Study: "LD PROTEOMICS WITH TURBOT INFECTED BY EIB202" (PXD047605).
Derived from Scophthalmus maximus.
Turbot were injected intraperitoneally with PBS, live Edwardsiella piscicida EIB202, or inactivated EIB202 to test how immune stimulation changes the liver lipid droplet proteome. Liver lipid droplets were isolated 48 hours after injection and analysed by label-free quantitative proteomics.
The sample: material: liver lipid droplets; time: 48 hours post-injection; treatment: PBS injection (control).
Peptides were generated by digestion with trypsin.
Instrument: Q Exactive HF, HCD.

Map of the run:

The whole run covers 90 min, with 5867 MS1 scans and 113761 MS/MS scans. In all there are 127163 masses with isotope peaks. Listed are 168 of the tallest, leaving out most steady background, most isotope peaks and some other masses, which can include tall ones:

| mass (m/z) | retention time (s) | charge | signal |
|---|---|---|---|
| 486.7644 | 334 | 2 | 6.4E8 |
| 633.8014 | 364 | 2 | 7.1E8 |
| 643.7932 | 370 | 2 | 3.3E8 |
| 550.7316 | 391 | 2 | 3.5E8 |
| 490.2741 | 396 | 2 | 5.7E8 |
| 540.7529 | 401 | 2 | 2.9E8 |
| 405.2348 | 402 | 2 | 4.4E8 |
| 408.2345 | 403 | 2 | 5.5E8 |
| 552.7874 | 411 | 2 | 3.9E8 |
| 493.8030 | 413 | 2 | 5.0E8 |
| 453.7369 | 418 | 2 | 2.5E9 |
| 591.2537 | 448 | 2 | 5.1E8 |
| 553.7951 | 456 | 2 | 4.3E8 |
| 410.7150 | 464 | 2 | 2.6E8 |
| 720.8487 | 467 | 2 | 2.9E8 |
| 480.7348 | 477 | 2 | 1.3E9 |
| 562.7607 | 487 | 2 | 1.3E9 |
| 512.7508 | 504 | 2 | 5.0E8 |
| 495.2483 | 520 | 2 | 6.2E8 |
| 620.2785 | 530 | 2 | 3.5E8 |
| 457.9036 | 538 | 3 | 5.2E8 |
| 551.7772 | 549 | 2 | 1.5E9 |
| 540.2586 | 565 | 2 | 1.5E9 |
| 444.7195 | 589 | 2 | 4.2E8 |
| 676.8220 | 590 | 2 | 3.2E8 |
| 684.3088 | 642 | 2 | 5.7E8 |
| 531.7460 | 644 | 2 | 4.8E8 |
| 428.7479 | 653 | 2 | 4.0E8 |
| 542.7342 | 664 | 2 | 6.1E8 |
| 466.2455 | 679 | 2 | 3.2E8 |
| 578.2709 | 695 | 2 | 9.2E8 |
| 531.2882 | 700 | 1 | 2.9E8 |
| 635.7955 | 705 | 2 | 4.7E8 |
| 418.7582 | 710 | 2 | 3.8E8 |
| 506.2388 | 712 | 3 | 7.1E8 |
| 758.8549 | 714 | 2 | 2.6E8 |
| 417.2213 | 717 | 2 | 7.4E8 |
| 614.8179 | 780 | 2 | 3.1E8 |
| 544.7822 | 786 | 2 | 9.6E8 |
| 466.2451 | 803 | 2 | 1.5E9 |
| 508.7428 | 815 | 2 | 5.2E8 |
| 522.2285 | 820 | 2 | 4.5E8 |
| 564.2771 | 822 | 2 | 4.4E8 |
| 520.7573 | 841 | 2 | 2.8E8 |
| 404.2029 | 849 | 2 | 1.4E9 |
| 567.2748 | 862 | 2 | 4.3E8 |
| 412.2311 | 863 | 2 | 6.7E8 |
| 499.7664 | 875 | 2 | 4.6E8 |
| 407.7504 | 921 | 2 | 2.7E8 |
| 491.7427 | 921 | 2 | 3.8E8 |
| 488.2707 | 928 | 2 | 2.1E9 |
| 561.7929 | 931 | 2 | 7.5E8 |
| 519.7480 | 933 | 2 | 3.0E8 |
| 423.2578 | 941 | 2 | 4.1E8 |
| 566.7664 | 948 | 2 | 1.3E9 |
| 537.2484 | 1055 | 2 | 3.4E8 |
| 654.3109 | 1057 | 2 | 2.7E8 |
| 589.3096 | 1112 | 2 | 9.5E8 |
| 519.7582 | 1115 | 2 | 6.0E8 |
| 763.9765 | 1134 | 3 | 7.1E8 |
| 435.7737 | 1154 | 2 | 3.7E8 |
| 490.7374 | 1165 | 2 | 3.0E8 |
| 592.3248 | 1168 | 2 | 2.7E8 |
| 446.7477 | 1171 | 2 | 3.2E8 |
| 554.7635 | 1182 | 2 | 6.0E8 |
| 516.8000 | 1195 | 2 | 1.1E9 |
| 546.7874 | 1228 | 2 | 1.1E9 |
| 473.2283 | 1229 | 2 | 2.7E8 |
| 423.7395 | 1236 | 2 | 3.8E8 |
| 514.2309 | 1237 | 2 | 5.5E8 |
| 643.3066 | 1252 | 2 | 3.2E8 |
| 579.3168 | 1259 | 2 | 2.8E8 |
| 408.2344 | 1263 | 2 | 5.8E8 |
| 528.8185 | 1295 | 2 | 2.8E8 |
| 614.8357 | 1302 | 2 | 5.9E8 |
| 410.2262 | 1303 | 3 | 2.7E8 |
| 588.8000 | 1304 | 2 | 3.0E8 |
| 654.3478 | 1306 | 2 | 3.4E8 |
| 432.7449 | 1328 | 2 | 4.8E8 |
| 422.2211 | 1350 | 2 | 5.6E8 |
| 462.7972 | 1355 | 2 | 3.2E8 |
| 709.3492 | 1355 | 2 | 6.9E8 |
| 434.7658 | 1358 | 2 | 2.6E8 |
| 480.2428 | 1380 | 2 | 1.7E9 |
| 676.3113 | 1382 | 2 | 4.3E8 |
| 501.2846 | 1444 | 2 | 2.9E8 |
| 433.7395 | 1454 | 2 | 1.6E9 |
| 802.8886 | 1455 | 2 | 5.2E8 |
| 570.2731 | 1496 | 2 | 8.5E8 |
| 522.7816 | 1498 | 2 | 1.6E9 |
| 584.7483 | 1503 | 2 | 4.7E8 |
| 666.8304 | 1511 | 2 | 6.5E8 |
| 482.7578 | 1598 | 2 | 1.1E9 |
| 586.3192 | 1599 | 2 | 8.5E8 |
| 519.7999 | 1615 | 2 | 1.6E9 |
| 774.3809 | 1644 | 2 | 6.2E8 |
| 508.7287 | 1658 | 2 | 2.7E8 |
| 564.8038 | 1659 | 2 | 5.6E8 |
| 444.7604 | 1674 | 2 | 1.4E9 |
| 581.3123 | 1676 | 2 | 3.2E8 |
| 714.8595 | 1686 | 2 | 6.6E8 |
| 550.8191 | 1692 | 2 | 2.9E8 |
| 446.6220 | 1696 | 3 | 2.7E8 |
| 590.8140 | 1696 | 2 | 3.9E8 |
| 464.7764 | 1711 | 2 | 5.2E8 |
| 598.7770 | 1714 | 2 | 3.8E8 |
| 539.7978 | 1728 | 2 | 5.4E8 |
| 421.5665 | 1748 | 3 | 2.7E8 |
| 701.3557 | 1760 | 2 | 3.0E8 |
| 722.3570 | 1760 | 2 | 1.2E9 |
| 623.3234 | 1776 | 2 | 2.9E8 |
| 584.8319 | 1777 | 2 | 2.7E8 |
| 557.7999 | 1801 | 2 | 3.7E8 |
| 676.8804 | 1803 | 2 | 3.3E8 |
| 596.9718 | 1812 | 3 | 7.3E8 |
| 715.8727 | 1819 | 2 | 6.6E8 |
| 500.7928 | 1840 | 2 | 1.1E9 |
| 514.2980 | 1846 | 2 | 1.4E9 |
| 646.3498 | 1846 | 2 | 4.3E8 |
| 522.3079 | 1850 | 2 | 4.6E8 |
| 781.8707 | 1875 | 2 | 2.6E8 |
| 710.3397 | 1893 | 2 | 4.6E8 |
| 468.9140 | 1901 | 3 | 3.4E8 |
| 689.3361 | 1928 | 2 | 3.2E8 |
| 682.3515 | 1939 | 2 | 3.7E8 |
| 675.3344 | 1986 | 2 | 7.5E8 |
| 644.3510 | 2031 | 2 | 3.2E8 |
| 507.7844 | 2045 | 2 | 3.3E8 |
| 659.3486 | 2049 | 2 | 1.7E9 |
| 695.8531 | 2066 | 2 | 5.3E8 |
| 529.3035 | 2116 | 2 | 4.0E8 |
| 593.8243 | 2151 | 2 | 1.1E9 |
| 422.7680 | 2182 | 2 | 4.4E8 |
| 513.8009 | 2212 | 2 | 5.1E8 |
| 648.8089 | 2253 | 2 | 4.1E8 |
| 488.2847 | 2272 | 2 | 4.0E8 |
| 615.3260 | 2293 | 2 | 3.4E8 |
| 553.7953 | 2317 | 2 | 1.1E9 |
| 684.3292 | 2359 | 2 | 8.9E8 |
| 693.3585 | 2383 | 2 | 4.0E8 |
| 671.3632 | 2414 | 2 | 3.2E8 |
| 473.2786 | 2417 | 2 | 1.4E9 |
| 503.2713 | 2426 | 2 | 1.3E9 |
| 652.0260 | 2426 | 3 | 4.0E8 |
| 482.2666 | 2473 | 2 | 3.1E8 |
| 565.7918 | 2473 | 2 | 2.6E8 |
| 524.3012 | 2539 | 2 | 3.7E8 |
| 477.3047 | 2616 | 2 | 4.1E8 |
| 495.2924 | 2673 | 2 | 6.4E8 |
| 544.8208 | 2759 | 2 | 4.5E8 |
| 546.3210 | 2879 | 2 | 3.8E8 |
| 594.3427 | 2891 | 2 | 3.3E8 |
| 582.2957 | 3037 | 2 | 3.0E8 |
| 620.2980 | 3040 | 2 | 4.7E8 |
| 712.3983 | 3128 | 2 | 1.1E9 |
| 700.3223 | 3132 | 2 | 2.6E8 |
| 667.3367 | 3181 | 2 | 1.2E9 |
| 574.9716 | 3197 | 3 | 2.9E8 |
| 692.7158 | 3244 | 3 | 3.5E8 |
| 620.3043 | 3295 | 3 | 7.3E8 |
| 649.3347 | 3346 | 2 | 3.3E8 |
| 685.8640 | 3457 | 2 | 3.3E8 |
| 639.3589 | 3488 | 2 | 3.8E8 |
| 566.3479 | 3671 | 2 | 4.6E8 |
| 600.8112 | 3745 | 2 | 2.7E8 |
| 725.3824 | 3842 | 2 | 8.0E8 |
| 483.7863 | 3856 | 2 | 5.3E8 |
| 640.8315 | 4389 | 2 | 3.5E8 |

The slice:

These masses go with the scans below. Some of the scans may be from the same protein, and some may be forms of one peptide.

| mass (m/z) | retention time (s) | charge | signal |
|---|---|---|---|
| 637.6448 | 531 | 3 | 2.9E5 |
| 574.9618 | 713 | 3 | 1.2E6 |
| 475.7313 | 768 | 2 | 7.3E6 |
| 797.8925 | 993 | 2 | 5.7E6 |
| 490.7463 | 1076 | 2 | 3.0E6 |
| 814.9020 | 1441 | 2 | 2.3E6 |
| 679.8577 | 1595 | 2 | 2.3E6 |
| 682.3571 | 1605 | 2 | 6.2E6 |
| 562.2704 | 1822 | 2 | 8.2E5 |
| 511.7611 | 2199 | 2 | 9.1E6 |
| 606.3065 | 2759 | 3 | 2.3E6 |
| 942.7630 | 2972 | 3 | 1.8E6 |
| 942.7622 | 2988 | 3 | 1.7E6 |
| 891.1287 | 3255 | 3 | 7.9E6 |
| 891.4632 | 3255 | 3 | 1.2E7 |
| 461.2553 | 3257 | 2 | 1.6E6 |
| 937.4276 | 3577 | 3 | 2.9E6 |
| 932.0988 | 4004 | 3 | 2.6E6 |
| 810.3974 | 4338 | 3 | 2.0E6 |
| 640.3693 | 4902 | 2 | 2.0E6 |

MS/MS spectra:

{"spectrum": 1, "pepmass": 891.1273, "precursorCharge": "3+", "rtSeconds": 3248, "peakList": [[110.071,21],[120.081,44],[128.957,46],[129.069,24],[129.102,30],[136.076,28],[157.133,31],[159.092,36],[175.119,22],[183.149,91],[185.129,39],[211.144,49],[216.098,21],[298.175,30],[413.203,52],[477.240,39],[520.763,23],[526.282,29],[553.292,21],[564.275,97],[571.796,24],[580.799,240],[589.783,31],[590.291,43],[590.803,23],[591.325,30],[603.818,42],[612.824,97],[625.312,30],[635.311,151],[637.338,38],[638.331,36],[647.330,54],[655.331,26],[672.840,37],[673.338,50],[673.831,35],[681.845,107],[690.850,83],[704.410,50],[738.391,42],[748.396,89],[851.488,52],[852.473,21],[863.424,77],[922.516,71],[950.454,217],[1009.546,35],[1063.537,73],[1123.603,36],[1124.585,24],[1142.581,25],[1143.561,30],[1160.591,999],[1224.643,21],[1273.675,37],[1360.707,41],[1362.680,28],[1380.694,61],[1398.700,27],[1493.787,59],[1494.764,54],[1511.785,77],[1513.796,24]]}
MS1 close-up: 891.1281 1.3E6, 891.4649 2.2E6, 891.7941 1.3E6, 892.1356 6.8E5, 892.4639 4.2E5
Top candidate: LAPAHTIFASNTSSLPISDIASSTNR
Confidence in the match: secure
From: 3-hydroxyacyl-CoA dehydrogenase (hadh, A0A8D3CEE7)
Explained peaks:
110.071	imm. H
120.081	imm. F
157.133	a2
175.119	y1
183.149	internal LP-CO
185.129	b2
211.144	internal LP
216.098	internal NT
298.175	internal SLP
413.203	internal PISD
477.240	y4
553.292	b11-H2O^2
564.275	y5
571.796	y11-H2O^2
580.799	y11^2
591.325	b6
603.818	b12-H2O^2
612.824	b12^2
635.311	y6
637.338	y12^2
647.330	b13-H2O^2
690.850	b14-H2O^2
704.410	b7
748.396	y7
863.424	y8
922.516	b9
950.454	y9
1009.546	b10
1063.537	y10
1142.581	y11-H2O
1143.561	y11-NH3
1160.591	y11
1224.643	b12
1273.675	y12
1360.707	y13
1380.694	b14-H2O
1398.700	b14
1493.787	b15-H2O
1494.764	b15-NH3
1511.785	b15

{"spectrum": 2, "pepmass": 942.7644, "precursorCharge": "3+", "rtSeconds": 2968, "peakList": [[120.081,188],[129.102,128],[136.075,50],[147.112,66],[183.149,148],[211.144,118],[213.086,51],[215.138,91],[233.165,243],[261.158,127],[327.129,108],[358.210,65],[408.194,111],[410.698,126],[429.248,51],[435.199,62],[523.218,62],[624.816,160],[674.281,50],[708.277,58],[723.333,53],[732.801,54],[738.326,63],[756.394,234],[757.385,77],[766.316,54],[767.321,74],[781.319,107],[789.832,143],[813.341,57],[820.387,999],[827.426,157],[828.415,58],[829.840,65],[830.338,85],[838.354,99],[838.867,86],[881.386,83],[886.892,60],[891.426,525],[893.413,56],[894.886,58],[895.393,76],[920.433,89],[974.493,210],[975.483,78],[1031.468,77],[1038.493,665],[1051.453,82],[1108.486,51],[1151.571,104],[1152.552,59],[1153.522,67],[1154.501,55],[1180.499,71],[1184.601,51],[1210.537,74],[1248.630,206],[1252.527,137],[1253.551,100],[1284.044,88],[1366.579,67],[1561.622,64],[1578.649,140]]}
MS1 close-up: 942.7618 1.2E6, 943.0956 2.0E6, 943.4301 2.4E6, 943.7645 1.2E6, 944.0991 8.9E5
Top candidate: FIM[Oxidation]DGWNEKDPDNPLFAPSEM[Oxidation]VNK
Confidence in the match: secure
From: 3-hydroxyacyl-CoA dehydrogenase (hadh, A0A8D3CEE7)
Explained peaks:
120.081	imm. F
129.102	y1-H2O
147.112	y1
183.149	internal PL-CO
211.144	internal PL
213.086	internal DP
233.165	a2
261.158	b2
327.129	internal PDN
358.210	internal PLF
408.194	b3
410.698	y7^2
429.248	internal PLFA
523.218	b4
624.816	y11^2
674.281	internal PSEM[Oxidation]VN
723.333	y6
732.801	b12^2
738.326	a6
766.316	b6
781.319	b13-NH3^2
789.832	b13^2
820.387	y7
827.426	y8-CH4SO
829.840	b14-NH3^2
830.338	b14-NH3^2 13C
838.354	b14^2
891.426	y8
894.886	b15^2
895.393	b15^2 13C
974.493	y9-CH4SO
1038.493	y9
1151.571	y10
1152.552	y20^2
1248.630	y11
1252.527	b10
1561.622	b13-NH3
1578.649	b13

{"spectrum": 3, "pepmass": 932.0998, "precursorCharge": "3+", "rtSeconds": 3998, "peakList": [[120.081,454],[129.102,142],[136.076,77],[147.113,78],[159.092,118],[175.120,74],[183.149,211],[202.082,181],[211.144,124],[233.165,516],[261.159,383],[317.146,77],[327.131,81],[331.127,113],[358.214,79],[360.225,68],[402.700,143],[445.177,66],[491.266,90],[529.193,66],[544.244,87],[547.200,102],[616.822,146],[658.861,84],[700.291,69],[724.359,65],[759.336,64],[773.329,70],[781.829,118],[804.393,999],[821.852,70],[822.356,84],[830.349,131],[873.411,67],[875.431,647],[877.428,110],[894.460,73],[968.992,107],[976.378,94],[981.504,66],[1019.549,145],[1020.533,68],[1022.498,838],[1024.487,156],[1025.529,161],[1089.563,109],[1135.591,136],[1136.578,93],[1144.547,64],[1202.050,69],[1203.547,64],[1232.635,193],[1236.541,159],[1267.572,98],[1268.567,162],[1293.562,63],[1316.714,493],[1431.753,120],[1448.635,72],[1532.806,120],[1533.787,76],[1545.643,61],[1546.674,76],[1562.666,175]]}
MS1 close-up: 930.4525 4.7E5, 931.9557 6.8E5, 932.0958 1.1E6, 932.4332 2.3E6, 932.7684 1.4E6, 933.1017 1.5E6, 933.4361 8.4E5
Top candidate: FIMDGWNEKDPDNPLFAPSEMVNK
Confidence in the match: secure
From: 3-hydroxyacyl-CoA dehydrogenase (hadh, A0A8D3CEE7)
Explained peaks:
120.081	imm. F
129.102	y1-H2O
147.113	y1
159.092	imm. W
183.149	internal PL-CO
211.144	internal PL
233.165	a2
261.159	b2
327.131	internal PDN
358.214	internal PLF
360.225	y3
402.700	y7^2
445.177	internal PSEM
491.266	y4
544.244	internal PSEMV
616.822	y11^2
773.329	b13-NH3^2
781.829	b13^2
804.393	y7
821.852	b14-NH3^2
822.356	b14-NH3^2 13C
875.431	y8
976.378	b8-NH3
1022.498	y9
1135.591	y10
1144.547	y20^2
1202.050	y21^2
1232.635	y11
1236.541	b10
1267.572	b22^2
1448.635	b12
1545.643	b13-NH3
1562.666	b13
Probable second peptide in the scan: NSETDPSLTEMVEVAIK/2 at m/z 931.96, with b2 202.082, b3 331.127, b5 547.200, y9 1019.549, y12 1316.714

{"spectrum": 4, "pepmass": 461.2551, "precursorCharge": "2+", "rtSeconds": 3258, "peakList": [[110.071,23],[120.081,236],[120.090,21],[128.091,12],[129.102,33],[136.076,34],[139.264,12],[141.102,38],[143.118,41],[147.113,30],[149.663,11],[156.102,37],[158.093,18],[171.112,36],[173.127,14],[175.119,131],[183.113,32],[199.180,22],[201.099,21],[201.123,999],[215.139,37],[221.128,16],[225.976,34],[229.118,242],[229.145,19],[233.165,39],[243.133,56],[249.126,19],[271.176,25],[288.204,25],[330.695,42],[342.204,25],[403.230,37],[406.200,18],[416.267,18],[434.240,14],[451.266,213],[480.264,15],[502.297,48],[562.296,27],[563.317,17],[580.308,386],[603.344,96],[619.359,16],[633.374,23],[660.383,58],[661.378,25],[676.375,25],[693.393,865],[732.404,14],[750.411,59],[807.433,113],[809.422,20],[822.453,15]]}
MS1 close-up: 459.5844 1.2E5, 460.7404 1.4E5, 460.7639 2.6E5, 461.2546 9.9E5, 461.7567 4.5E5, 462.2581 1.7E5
Top candidate: DILEYLR
Confidence in the match: secure
From: Trafficking protein particle complex subunit (trappc4, A0A2U9B6M2)
Explained peaks:
136.076	imm. Y
158.093	y1-NH3
175.119	y1
201.123	a2
215.139	internal LE-CO
229.118	b2
243.133	internal LE
271.176	y2-NH3
288.204	y2
342.204	b3
406.200	internal LEY
434.240	y3-NH3
451.266	y3
562.296	y4-H2O
580.308	y4
693.393	y5

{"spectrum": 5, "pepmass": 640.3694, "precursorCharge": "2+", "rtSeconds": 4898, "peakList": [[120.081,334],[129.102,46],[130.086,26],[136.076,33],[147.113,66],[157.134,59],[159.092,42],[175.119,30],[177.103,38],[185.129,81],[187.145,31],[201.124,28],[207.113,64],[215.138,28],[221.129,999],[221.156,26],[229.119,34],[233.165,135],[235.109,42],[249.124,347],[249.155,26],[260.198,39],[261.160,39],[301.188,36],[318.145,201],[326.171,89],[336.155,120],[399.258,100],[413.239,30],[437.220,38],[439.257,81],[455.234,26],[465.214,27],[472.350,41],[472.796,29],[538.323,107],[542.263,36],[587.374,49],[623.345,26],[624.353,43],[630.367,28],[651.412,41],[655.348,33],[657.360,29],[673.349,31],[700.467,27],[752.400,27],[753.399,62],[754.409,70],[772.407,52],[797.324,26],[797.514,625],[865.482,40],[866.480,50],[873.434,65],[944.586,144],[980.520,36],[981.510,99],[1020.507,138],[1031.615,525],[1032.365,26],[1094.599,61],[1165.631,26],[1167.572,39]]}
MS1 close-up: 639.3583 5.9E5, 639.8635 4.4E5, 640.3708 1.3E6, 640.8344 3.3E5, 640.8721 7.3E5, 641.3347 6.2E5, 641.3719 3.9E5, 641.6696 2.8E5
Top candidate: TFSFPLDLVLK
Confidence in the match: secure
From: Trafficking protein particle complex subunit (trappc4, A0A2U9B6M2)
Explained peaks:
120.081	imm. F
129.102	y1-H2O
130.086	y1-NH3
147.113	y1
201.124	internal LD-CO
207.113	internal FS-CO
221.129	a2
229.119	internal LD
235.109	internal FS
249.124	b2
260.198	y2
318.145	b3-H2O
326.171	internal PLD
336.155	b3
399.258	y7^2
439.257	internal PLDL
465.214	b4-H2O
472.350	y4
472.796	y8^2
538.323	internal PLDLV
587.374	y5
651.412	internal PLDLVL
700.467	y6
797.514	y7
944.586	y8
1031.615	y9
Probable second peptide in the scan: LFFTDYSLFK/2 at m/z 640.83, with b2 261.160, y5 657.360, y7 873.434, y8 1020.507, y9 1167.572

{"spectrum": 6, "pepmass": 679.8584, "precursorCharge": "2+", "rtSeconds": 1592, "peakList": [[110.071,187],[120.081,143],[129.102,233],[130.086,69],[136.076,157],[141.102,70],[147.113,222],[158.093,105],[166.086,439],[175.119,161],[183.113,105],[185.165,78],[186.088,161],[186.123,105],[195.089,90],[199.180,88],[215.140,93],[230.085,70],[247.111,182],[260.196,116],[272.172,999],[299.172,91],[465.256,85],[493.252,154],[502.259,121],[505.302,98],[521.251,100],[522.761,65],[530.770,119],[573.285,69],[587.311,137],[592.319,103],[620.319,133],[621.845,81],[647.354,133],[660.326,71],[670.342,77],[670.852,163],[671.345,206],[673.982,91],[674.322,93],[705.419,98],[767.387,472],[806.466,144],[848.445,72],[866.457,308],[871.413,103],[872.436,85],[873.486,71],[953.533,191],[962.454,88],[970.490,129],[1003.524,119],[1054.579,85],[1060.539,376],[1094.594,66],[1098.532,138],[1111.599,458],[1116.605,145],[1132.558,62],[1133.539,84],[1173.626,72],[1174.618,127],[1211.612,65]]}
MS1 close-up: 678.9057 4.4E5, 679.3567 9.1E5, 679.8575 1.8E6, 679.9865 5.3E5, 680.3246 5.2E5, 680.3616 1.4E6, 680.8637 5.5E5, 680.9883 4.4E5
Top candidate: NALGHVFVSQMR
Confidence in the match: probable
From: Enoyl CoA hydratase domain containing 2 (ECHDC2, A0A2U9C8V2)
Explained peaks:
110.071	imm. H
120.081	imm. F
158.093	a2
175.119	y1
186.088	b2
299.172	b3
465.256	a5
493.252	b5
502.259	y8^2
521.251	y4
530.770	y9^2
587.311	y10^2
592.319	b6
620.319	y5
670.852	p-H2O^2
671.345	p-NH3^2
767.387	y6
848.445	y7-H2O
866.457	y7
1003.524	y8
1060.539	y9
1173.626	y10

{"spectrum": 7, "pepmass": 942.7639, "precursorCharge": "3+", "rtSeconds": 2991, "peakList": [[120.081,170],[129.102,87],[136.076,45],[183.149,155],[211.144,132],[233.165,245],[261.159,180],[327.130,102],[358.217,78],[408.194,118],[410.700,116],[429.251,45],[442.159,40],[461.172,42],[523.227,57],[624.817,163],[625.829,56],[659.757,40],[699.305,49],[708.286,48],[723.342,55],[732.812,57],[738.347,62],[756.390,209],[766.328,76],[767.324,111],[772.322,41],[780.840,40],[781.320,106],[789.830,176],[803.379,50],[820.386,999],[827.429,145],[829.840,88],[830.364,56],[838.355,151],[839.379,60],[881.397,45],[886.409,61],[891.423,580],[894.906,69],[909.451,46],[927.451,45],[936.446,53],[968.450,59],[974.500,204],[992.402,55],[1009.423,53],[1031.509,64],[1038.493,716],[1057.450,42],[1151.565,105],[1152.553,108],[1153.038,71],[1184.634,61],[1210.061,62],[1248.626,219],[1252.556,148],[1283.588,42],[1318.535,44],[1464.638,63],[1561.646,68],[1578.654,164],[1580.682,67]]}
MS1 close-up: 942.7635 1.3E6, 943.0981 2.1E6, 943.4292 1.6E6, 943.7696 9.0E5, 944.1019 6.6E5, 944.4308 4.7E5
Same precursor as scan 2 and at about the same time. Recurring here: that scan's y7, y7^2, y8, y9, y10, y11, y11^2 and y20^2.
Top candidate: FIM[Oxidation]DGWNEKDPDNPLFAPSEM[Oxidation]VNK
Confidence in the match: secure
From: 3-hydroxyacyl-CoA dehydrogenase (hadh, A0A8D3CEE7)
Explained peaks:
120.081	imm. F
129.102	y1-H2O
183.149	internal PL-CO
211.144	internal PL
233.165	a2
261.159	b2
327.130	internal PDN
358.217	internal PLF
408.194	b3
410.700	y7^2
429.251	internal PLFA
442.159	internal DPDN
461.172	internal PSEM[Oxidation]
523.227	b4
624.817	y11^2
723.342	y6
732.812	b12^2
756.390	y7-CH4SO
766.328	b6
780.840	b13-H2O^2
781.320	b13-NH3^2
789.830	b13^2
803.379	y7-NH3
820.386	y7
827.429	y8-CH4SO
829.840	b14-NH3^2
838.355	b14^2
891.423	y8
894.906	b15^2
909.451	y16^2
968.450	b16^2
974.500	y9-CH4SO
992.402	b8-NH3
1009.423	b8
1038.493	y9
1151.565	y10
1152.553	y20^2
1184.634	y11-CH4SO
1210.061	y21^2
1248.626	y11
1252.556	b10
1283.588	b22^2
1464.638	b12
1561.646	b13-NH3
1578.654	b13

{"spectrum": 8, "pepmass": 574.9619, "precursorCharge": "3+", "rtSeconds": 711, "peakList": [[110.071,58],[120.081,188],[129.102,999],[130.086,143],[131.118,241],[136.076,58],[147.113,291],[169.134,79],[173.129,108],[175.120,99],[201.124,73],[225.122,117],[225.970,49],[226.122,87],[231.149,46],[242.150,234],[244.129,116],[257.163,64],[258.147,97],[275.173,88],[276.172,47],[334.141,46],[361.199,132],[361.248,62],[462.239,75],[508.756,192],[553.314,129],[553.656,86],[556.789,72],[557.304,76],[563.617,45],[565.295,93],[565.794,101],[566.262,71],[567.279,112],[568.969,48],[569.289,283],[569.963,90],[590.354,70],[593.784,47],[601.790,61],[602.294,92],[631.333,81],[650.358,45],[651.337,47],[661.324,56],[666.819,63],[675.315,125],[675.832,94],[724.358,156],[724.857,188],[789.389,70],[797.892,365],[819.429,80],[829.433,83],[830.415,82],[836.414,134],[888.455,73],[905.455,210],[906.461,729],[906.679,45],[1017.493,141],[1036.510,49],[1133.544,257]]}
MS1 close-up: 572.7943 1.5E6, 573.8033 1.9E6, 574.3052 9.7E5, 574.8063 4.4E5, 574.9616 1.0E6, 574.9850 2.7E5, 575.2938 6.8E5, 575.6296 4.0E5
Top candidate: KFADKPEAGEEFVQK
Confidence in the match: secure
From: 3-hydroxyacyl-CoA dehydrogenase (hadh, A0A8D3CEE7)
Explained peaks:
120.081	imm. F
129.102	y1-H2O
130.086	y1-NH3
147.113	y1
257.163	y2-H2O
258.147	y2-NH3
275.173	y2
276.172	b2
334.141	internal FAD
462.239	b4
567.279	y10^2
568.969	p-H2O^3
569.289	p-NH3^3
601.790	b11^2
631.333	y11^2
650.358	y5
666.819	b12-NH3^2
675.315	b12^2
724.358	y13^2
724.857	b13^2
789.389	y14-NH3^2
797.892	y14^2
836.414	y7
1036.510	y9
1133.544	y10

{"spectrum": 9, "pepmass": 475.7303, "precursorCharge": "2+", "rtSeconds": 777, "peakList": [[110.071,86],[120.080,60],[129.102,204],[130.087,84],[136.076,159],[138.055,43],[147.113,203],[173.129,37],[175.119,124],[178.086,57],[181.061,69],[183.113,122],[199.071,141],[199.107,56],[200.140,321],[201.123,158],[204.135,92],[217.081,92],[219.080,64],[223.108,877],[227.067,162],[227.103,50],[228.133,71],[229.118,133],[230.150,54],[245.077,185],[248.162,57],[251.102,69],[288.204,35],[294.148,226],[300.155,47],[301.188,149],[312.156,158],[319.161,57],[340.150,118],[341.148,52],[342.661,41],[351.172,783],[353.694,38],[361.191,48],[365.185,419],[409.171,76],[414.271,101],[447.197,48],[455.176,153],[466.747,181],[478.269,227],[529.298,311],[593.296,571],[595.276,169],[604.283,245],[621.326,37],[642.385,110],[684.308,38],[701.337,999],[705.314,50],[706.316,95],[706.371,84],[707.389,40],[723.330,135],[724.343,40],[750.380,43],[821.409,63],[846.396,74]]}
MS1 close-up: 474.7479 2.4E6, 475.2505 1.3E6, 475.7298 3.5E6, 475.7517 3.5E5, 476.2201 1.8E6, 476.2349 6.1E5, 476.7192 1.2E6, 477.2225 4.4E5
Top candidate: EDIDIAM[Oxidation]K
Confidence in the match: secure
From: 3-hydroxyacyl-CoA dehydrogenase (hadh, A0A8D3CEE7)
Explained peaks:
129.102	y1-H2O
130.087	y1-NH3
147.113	y1
217.081	a2
227.067	b2-H2O
230.150	y2-CH4SO
245.077	b2
294.148	y2
300.155	internal DIA
301.188	y3-CH4SO
340.150	b3-H2O
353.694	y6^2
365.185	y3
414.271	y4-CH4SO
455.176	b4-H2O
478.269	y4
529.298	y5-CH4SO
593.296	y5
642.385	y6-CH4SO
821.409	y7

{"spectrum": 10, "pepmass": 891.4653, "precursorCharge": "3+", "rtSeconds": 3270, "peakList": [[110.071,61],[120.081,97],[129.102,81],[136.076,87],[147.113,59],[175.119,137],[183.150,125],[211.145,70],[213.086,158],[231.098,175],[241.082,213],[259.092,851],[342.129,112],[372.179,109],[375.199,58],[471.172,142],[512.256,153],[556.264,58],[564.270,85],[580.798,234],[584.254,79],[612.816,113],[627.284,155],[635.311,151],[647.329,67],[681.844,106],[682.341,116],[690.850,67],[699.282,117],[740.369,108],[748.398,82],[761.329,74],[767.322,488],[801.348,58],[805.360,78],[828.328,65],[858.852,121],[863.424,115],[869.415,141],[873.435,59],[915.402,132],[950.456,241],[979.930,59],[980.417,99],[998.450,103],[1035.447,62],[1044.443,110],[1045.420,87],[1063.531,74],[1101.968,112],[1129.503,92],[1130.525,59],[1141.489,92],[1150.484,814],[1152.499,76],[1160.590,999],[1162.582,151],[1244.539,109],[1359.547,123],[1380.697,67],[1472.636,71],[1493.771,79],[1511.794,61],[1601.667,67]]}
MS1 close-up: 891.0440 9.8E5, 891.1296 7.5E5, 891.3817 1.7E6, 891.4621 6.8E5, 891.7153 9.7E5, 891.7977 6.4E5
Top candidate: LAPAHTIFASNTSSLPISDIASSTNR with an M+1 precursor
Confidence in the match: probable
From: 3-hydroxyacyl-CoA dehydrogenase (hadh, A0A8D3CEE7)
Explained peaks:
110.071	imm. H
120.081	imm. F
175.119	y1
564.270	y5
580.798	y11^2
612.816	b12^2
635.311	y6
647.329	b13-H2O^2
690.850	b14-H2O^2
748.398	y7
863.424	y8
950.456	y9
1063.531	y10
1160.590	y11
1380.697	b14-H2O
1493.771	b15-H2O
1511.794	b15

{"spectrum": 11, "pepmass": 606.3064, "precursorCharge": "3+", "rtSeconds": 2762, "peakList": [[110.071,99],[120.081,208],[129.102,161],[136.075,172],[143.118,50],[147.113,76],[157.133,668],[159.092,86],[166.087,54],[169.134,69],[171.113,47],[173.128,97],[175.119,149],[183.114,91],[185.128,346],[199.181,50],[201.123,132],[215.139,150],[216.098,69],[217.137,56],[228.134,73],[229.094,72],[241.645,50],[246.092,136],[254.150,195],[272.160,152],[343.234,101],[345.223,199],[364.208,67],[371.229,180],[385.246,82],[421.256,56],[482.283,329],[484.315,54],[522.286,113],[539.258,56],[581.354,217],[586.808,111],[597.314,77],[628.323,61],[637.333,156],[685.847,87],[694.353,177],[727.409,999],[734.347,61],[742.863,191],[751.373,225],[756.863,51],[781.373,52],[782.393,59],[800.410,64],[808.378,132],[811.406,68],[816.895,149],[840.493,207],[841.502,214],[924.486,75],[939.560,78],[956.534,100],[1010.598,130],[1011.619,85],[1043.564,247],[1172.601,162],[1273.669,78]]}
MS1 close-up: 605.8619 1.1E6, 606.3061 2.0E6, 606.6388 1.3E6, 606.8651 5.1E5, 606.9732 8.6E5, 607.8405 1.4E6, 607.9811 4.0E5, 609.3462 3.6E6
Top candidate: ALMNNTESDLFVHGLR
Confidence in the match: secure
From: Enoyl CoA hydratase domain containing 2 (ECHDC2, A0A2U9C8V2)
Explained peaks:
110.071	imm. H
120.081	imm. F
143.118	internal GL-CO
157.133	a2
171.113	internal GL
175.119	y1
185.128	b2
216.098	internal NT
229.094	internal NN
241.645	y4^2
246.092	internal MN
345.223	y3
421.256	y7^2
482.283	y4
522.286	y9^2
581.354	y5
586.808	y10^2
628.323	y11-H2O^2
637.333	y11^2
694.353	y12^2
742.863	y13-NH3^2
751.373	y13^2
808.378	y14-NH3^2
816.895	y14^2
841.502	y7
956.534	y8
1043.564	y9
1172.601	y10
Probable second peptide in the scan: VTAVIPEVNIR/2 at m/z 605.86, with b2 201.123, b3 272.160, b4 371.229, b5 484.315, y6 727.409, y7 840.493, y8 939.560, y9 1010.598

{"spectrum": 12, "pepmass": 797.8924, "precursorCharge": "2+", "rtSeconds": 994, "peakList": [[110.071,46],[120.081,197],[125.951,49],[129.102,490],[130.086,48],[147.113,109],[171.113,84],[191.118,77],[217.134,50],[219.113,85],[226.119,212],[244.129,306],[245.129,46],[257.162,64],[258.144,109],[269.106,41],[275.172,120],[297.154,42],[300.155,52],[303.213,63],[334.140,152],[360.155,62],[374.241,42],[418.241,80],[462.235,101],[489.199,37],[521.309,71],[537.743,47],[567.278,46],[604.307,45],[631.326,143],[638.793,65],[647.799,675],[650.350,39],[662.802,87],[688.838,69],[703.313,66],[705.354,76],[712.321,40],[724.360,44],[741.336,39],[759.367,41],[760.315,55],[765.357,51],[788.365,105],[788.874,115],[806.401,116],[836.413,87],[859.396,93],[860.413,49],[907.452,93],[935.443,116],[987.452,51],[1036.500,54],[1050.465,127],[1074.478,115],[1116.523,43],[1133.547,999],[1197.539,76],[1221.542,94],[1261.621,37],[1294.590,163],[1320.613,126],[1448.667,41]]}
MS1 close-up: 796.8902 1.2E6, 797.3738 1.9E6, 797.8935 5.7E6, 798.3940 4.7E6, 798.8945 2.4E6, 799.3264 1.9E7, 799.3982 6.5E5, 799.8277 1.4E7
Relative to scan 8, the neutral mass is about 128.09 Da lighter. The peaks in common include scan 8's y2, y5, y7, y9, y10, y10^2, y11^2 and y13^2. Shifted by that mass, divided by the ion's charge: scan 8's b4 to 334.140 (b3 here), b11^2 to 537.743 (b10^2 here).
Top candidate: FADKPEAGEEFVQK
Confidence in the match: secure
From: 3-hydroxyacyl-CoA dehydrogenase (hadh, A0A8D3CEE7)
Explained peaks:
120.081	imm. F
129.102	y1-H2O
130.086	y1-NH3
147.113	y1
191.118	a2
219.113	b2
244.129	internal DK
257.162	y2-H2O
258.144	y2-NH3
275.172	y2
334.140	b3
374.241	y3
462.235	b4
521.309	y4
537.743	b10^2
567.278	y10^2
631.326	y11^2
650.350	y5
688.838	y12^2
724.360	y13^2
759.367	b7
836.413	y7
907.452	y8
1036.500	y9
1074.478	b10
1116.523	y10-NH3
1133.547	y10
1221.542	b11
1320.613	b12
1448.667	b13

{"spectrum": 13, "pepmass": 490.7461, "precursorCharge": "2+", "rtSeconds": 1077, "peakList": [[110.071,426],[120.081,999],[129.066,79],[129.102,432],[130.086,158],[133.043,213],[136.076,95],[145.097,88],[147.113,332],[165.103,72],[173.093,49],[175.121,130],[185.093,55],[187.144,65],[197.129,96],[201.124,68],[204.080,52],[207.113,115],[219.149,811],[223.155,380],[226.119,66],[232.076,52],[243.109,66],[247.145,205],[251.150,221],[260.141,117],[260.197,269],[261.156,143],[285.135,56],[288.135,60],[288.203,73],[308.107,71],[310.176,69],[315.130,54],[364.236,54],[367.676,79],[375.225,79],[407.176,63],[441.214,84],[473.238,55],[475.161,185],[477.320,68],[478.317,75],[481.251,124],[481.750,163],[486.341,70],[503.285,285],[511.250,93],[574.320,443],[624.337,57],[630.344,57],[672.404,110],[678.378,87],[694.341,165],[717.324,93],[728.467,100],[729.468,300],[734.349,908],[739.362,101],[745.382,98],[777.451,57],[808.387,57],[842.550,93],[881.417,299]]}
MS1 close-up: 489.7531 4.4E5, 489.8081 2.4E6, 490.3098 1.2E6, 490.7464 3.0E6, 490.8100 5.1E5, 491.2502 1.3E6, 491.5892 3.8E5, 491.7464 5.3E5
Top candidate: VFC[Carbamidomethyl]AGADLK
Confidence in the match: secure
From: Enoyl CoA hydratase domain containing 2 (ECHDC2, A0A2U9C8V2)
Explained peaks:
120.081	imm. F
129.066	internal AG
129.102	y1-H2O
130.086	y1-NH3
133.043	imm. C(cam)
147.113	y1
204.080	internal C[Carbamidomethyl]A-CO
219.149	a2
232.076	internal C[Carbamidomethyl]A
247.145	b2
260.197	y2
308.107	internal FC[Carbamidomethyl]
315.130	internal AGAD
367.676	y7^2
375.225	y3
407.176	b3
441.214	y8^2
503.285	y5
574.320	y6
717.324	y7-NH3
734.349	y7
881.417	y8

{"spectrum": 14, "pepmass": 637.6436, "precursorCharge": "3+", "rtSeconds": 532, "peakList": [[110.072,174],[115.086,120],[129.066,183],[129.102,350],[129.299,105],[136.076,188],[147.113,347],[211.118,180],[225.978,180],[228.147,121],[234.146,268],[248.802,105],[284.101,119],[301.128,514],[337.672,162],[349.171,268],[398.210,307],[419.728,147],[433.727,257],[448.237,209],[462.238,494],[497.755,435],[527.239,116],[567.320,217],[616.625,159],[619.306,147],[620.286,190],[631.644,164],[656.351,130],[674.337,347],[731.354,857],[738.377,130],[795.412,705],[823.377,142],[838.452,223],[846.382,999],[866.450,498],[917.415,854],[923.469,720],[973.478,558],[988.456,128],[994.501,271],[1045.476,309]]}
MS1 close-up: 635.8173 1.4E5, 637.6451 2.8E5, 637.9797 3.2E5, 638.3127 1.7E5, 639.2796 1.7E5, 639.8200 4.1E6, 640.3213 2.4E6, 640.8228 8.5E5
Top candidate: ARPLEGGGGAGAADGPEVDSK
Confidence in the match: secure
From: Enoyl CoA hydratase domain containing 2 (ECHDC2, A0A2U9C8V2)
Explained peaks:
129.066	internal GA
129.102	y1-H2O
147.113	y1
211.118	b2-NH3
228.147	b2
234.146	y2
337.672	y6^2
349.171	y3
398.210	b9^2
433.727	b10^2
448.237	y4
462.238	b11^2
497.755	b12^2
567.320	b5
619.306	b15^2
631.644	p-H2O^3
674.337	y6
731.354	y7
738.377	b8
795.412	b9
838.452	a10
846.382	y8
866.450	b10
917.415	y9
923.469	b11
988.456	y10
994.501	b12
1045.476	y11

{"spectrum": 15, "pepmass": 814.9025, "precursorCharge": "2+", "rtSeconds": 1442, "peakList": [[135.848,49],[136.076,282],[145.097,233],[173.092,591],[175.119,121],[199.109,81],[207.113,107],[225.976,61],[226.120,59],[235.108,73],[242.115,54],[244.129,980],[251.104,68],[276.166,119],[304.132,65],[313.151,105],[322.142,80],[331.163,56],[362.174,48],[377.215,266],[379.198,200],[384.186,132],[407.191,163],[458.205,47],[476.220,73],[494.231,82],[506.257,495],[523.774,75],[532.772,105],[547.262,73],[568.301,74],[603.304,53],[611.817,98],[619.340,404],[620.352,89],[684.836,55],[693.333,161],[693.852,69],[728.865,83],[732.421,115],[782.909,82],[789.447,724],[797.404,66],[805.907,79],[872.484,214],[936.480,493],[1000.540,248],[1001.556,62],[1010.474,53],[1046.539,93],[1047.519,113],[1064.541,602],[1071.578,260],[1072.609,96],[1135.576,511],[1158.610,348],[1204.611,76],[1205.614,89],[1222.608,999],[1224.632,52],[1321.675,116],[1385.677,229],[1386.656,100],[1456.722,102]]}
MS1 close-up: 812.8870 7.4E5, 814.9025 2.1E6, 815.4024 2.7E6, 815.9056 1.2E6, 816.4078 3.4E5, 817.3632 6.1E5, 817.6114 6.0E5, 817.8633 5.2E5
Top candidate: TAAYSAQM[Oxidation]GLIETTR
Confidence in the match: secure
From: Enoyl CoA hydratase domain containing 2 (ECHDC2, A0A2U9C8V2)
Explained peaks:
136.076	imm. Y
145.097	a2
173.092	b2
175.119	y1
207.113	internal AY-CO
226.120	b3-H2O
235.108	internal AY
244.129	b3
251.104	internal YS
276.166	y2
322.142	internal AYS
377.215	y3
379.198	a4
407.191	b4
476.220	b5-H2O
494.231	b5
506.257	y4
523.774	y9-H2O^2
532.772	y9^2
568.301	y10^2
603.304	y11-NH3^2
611.817	y11^2
619.340	y5
684.836	y12-NH3^2
728.865	y13^2
732.421	y6
789.447	y7
805.907	p-H2O^2
872.484	y8-CH4SO
936.480	y8
1000.540	y9-CH4SO
1010.474	b10
1046.539	y9-H2O
1047.519	y9-NH3
1064.541	y9
1071.578	y10-CH4SO
1135.576	y10
1158.610	y11-CH4SO
1204.611	y11-H2O
1205.614	y11-H2O 13C
1222.608	y11
1321.675	y12-CH4SO
1385.677	y12
1456.722	y13

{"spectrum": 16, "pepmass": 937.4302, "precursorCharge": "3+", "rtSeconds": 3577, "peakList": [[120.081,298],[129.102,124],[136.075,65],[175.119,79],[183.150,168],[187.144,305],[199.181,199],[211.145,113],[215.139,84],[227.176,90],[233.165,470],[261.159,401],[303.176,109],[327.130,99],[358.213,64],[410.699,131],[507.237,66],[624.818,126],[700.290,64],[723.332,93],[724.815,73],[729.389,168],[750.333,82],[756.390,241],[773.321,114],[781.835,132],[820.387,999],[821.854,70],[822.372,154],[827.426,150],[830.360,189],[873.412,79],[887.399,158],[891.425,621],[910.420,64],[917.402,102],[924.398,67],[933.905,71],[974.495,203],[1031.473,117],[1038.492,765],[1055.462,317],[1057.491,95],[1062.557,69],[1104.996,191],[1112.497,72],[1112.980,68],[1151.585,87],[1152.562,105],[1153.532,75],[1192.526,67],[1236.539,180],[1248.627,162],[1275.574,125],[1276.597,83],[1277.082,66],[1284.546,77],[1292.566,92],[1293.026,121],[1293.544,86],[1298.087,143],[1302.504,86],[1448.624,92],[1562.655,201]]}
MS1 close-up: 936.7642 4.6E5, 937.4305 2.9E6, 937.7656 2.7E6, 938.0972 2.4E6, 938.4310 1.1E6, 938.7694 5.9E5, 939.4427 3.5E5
Compared with scan 7, this peptide measures about 16.00 Da lighter. The peaks in common include that scan's y6, y7, y7^2, y8, y9, y10, y11 and y11^2. Shifted by that mass, divided by the ion's charge: scan 7's b4 to 507.237, b6 to 750.333, b10 to 1236.539, b12 to 1448.624, b12^2 to 724.815.
Top candidate: FIMDGWNEKDPDNPLFAPSEM[Oxidation]VNK
Confidence in the match: secure
From: 3-hydroxyacyl-CoA dehydrogenase (hadh, A0A8D3CEE7)
Explained peaks:
120.081	imm. F
129.102	y1-H2O
183.150	internal PL-CO
211.145	internal PL
233.165	a2
261.159	b2
327.130	internal PDN
358.213	internal PLF
410.699	y7^2
507.237	b4
624.818	y11^2
723.332	y6
724.815	b12^2
750.333	b6
756.390	y7-CH4SO
773.321	b13-NH3^2
781.835	b13^2
820.387	y7
821.854	b14-NH3^2
827.426	y8-CH4SO
830.360	b14^2
873.412	y8-H2O
891.425	y8
974.495	y9-CH4SO
1038.492	y9
1151.585	y10
1236.539	b10
1248.627	y11
1275.574	b22^2
1448.624	b12
1562.655	b13

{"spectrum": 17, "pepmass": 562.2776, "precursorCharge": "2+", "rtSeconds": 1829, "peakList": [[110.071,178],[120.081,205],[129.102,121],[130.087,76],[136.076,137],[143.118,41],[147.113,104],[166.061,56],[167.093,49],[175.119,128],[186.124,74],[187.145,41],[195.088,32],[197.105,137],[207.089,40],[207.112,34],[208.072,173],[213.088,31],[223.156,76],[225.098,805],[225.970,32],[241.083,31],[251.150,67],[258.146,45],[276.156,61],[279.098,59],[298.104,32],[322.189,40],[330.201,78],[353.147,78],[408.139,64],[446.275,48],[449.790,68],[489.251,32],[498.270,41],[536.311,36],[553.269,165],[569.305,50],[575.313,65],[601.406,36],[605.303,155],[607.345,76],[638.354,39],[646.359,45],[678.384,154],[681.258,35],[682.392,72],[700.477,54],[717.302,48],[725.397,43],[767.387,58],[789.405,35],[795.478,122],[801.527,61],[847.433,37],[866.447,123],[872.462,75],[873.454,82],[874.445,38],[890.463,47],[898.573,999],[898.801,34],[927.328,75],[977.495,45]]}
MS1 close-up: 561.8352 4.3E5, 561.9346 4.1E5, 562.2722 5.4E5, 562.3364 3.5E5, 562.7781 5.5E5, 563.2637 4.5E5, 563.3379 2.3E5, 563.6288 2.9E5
Top candidate: QEGMAAFIEK
Confidence in the match: secure
From: Enoyl CoA hydratase domain containing 2 (ECHDC2, A0A2U9C8V2)
Explained peaks:
120.081	imm. F
129.102	y1-H2O
130.087	y1-NH3
147.113	y1
241.083	b2-NH3
258.146	y2-H2O
276.156	y2
298.104	b3-NH3
536.311	y4
553.269	p-H2O^2
607.345	y5
678.384	y6
717.302	b7-H2O
866.447	y8

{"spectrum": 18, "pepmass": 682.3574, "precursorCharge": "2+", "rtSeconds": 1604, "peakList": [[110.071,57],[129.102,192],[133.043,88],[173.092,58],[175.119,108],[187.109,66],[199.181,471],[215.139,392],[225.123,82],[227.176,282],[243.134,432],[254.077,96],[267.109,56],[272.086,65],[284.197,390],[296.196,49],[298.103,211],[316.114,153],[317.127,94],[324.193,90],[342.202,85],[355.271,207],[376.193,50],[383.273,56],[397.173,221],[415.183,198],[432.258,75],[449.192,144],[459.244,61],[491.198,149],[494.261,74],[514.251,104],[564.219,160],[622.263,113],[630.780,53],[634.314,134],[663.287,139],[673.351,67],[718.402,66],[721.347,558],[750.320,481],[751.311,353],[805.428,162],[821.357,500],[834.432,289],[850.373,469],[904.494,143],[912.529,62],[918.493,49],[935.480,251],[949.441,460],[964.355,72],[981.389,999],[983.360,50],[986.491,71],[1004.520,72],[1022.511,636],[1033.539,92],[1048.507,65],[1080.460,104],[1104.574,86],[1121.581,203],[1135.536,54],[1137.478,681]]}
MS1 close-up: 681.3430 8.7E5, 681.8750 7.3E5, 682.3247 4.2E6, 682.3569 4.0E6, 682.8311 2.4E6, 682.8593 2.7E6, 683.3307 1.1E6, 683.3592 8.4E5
Top candidate: ELVSTLSSDSAVR
Confidence in the match: secure
From: Enoyl CoA hydratase domain containing 2 (ECHDC2, A0A2U9C8V2)
Explained peaks:
175.119	y1
215.139	a2
225.123	b2-H2O
243.134	b2
324.193	b3-H2O
342.202	b3
432.258	y4
634.314	y6
673.351	p-H2O^2
721.347	y7
834.432	y8
935.480	y9
1022.511	y10
1121.581	y11
Probable second peptide in the scan: LLGVC[Carbamidomethyl]ASVDNC[Carbamidomethyl]R/2 at m/z 682.32, with b2 227.176, b3 284.197, y3 449.192, y4 564.219, y5 663.287, y6 750.320, y7 821.357, y8 981.389, y9 1080.460, y10 1137.478

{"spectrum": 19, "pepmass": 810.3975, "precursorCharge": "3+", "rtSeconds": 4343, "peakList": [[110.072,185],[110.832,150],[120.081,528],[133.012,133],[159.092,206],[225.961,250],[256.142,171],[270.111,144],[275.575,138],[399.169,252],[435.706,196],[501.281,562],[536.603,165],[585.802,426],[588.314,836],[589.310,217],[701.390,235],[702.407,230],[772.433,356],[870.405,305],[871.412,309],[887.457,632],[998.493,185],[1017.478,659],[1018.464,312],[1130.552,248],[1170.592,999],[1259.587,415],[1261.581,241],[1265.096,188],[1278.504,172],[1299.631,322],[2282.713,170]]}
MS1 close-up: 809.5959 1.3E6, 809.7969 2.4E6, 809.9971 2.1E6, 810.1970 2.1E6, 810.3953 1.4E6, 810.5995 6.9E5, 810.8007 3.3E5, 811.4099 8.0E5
Top candidate: MHVTLC[Carbamidomethyl]QFIEPWDALSPTQR
Confidence in the match: probable
From: Metalloproteinase inhibitor 2 (TIMP2, A0A2U9CSN1)
Explained peaks:
110.072	imm. H
120.081	imm. F
159.092	imm. W
399.169	internal PWD
435.706	b7^2
501.281	y4
585.802	y10^2
588.314	y5
701.390	y6
772.433	y7
870.405	b7
871.412	b7 13C
887.457	y8
1017.478	b8
1130.552	b9
1170.592	y10
1259.587	b10
1299.631	y11

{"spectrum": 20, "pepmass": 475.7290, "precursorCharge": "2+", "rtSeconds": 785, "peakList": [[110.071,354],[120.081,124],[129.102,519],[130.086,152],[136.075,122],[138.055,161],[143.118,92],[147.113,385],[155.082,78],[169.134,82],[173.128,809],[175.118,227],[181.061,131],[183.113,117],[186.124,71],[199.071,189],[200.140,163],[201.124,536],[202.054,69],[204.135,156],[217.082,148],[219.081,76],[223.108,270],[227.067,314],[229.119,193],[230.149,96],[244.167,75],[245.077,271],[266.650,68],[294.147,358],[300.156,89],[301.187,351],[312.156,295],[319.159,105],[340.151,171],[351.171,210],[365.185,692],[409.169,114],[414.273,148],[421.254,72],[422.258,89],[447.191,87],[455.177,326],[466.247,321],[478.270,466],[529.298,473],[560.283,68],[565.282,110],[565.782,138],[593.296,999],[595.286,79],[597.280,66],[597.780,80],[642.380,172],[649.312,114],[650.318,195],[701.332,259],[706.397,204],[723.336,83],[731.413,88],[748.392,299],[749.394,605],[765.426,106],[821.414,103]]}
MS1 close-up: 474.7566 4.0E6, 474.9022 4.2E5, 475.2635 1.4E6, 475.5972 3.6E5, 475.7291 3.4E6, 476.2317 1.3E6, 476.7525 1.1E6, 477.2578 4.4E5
Same precursor as scan 9 and at about the same time. Recurring here: scan 9's b2, y1, y2, y3, y4, y5 and y7.
Top candidate: EDIDIAM[Oxidation]K
Confidence in the match: secure
From: 3-hydroxyacyl-CoA dehydrogenase (hadh, A0A8D3CEE7)
Explained peaks:
129.102	y1-H2O
130.086	y1-NH3
147.113	y1
217.082	a2
227.067	b2-H2O
230.149	y2-CH4SO
245.077	b2
294.147	y2
300.156	internal DIA
301.187	y3-CH4SO
340.151	b3-H2O
365.185	y3
414.273	y4-CH4SO
447.191	internal DIAM[Oxidation]
455.177	b4-H2O
478.270	y4
529.298	y5-CH4SO
593.296	y5
642.380	y6-CH4SO
821.414	y7

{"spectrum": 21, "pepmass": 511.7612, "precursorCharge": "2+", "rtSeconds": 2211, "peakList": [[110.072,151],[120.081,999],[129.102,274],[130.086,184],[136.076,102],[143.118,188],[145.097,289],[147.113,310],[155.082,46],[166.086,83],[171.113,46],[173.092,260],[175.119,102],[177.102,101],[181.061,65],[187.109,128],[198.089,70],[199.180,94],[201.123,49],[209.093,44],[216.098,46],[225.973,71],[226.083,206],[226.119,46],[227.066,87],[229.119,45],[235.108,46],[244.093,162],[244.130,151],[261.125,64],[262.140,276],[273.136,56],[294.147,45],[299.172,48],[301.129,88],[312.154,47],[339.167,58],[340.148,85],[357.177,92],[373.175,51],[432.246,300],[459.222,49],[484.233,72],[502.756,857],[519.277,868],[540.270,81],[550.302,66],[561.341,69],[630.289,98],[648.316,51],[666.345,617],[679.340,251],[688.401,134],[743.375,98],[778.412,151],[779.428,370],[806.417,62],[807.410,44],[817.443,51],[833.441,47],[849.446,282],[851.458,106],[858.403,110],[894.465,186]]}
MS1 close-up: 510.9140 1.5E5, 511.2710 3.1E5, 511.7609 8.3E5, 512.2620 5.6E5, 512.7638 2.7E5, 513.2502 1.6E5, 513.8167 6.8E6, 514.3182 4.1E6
Top candidate: QDLFSGLDK
Confidence in the match: secure
From: 3-hydroxyacyl-CoA dehydrogenase (hadh, A0A8D3CEE7)
Explained peaks:
120.081	imm. F
129.102	y1-H2O
130.086	y1-NH3
143.118	internal GL-CO
147.113	y1
171.113	internal GL
201.123	internal DL-CO
216.098	a2
226.083	b2-H2O
227.066	b2-NH3
229.119	internal DL
235.108	internal FS
244.093	b2
244.130	y2-H2O
262.140	y2
339.167	b3-H2O
340.148	b3-NH3
357.177	b3
432.246	y4
502.756	p-H2O^2
519.277	y5
630.289	b6-H2O
666.345	y6
743.375	b7-H2O
779.428	y7
858.403	b8-H2O
894.465	y8
Probable second peptide in the scan: TAAVEDFLR/2 at m/z 511.27, with b2 173.092, y1 175.119, y4 550.302, y5 679.340, y6 778.412, y7 849.446

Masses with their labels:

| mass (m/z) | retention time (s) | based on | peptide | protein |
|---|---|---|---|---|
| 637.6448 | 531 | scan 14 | ARPLEGGGGAGAADGPEVDSK | ECHDC2 |
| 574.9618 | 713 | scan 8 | KFADKPEAGEEFVQK | hadh |
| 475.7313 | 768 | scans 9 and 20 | EDIDIAM[Oxidation]K | hadh |
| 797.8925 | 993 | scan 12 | FADKPEAGEEFVQK | hadh |
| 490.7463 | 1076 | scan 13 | VFC[Carbamidomethyl]AGADLK | ECHDC2 |
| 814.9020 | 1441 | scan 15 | TAAYSAQM[Oxidation]GLIETTR | ECHDC2 |
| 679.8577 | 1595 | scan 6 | NALGHVFVSQMR | ECHDC2 |
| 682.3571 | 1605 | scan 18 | ELVSTLSSDSAVR | ECHDC2 |
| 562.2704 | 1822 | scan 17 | QEGMAAFIEK | ECHDC2 |
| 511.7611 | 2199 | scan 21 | QDLFSGLDK | hadh |
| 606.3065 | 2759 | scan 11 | ALMNNTESDLFVHGLR | ECHDC2 |
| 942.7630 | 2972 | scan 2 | FIM[Oxidation]DGWNEKDPDNPLFAPSEM[Oxidation]VNK | hadh |
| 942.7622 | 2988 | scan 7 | FIM[Oxidation]DGWNEKDPDNPLFAPSEM[Oxidation]VNK | hadh |
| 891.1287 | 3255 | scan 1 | LAPAHTIFASNTSSLPISDIASSTNR | hadh |
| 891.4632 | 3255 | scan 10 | LAPAHTIFASNTSSLPISDIASSTNR with an M+1 precursor | hadh |
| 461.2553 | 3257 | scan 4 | DILEYLR | trappc4 |
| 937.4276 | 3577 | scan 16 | FIMDGWNEKDPDNPLFAPSEM[Oxidation]VNK | hadh |
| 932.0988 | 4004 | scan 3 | FIMDGWNEKDPDNPLFAPSEMVNK | hadh |
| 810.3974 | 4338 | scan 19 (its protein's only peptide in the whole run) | MHVTLC[Carbamidomethyl]QFIEPWDALSPTQR | TIMP2 (rests on one peptide) |
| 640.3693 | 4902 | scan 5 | TFSFPLDLVLK | trappc4 |

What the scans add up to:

- Scans 1, 2, 3, 7, 8, 9, 10, 12, 16, 20 and 21: 6 peptides of 3-hydroxyacyl-CoA dehydrogenase (hadh, A0A8D3CEE7). These scans cover residues 76-90, 123-157, 237-244 and 267-290 of its 315 residues.
- Scans 4 and 5: 2 peptides of Trafficking protein particle complex subunit (trappc4, A0A2U9B6M2). These scans cover residues 31-41 and 81-87 of its 219 residues.
- Scans 6, 11, 13, 14, 15, 17 and 18: 7 peptides of Enoyl CoA hydratase domain containing 2 (ECHDC2, A0A2U9C8V2). These scans cover residues 40-60, 81-105, 116-124, 127-142, 178-192 and 302-311 of its 319 residues.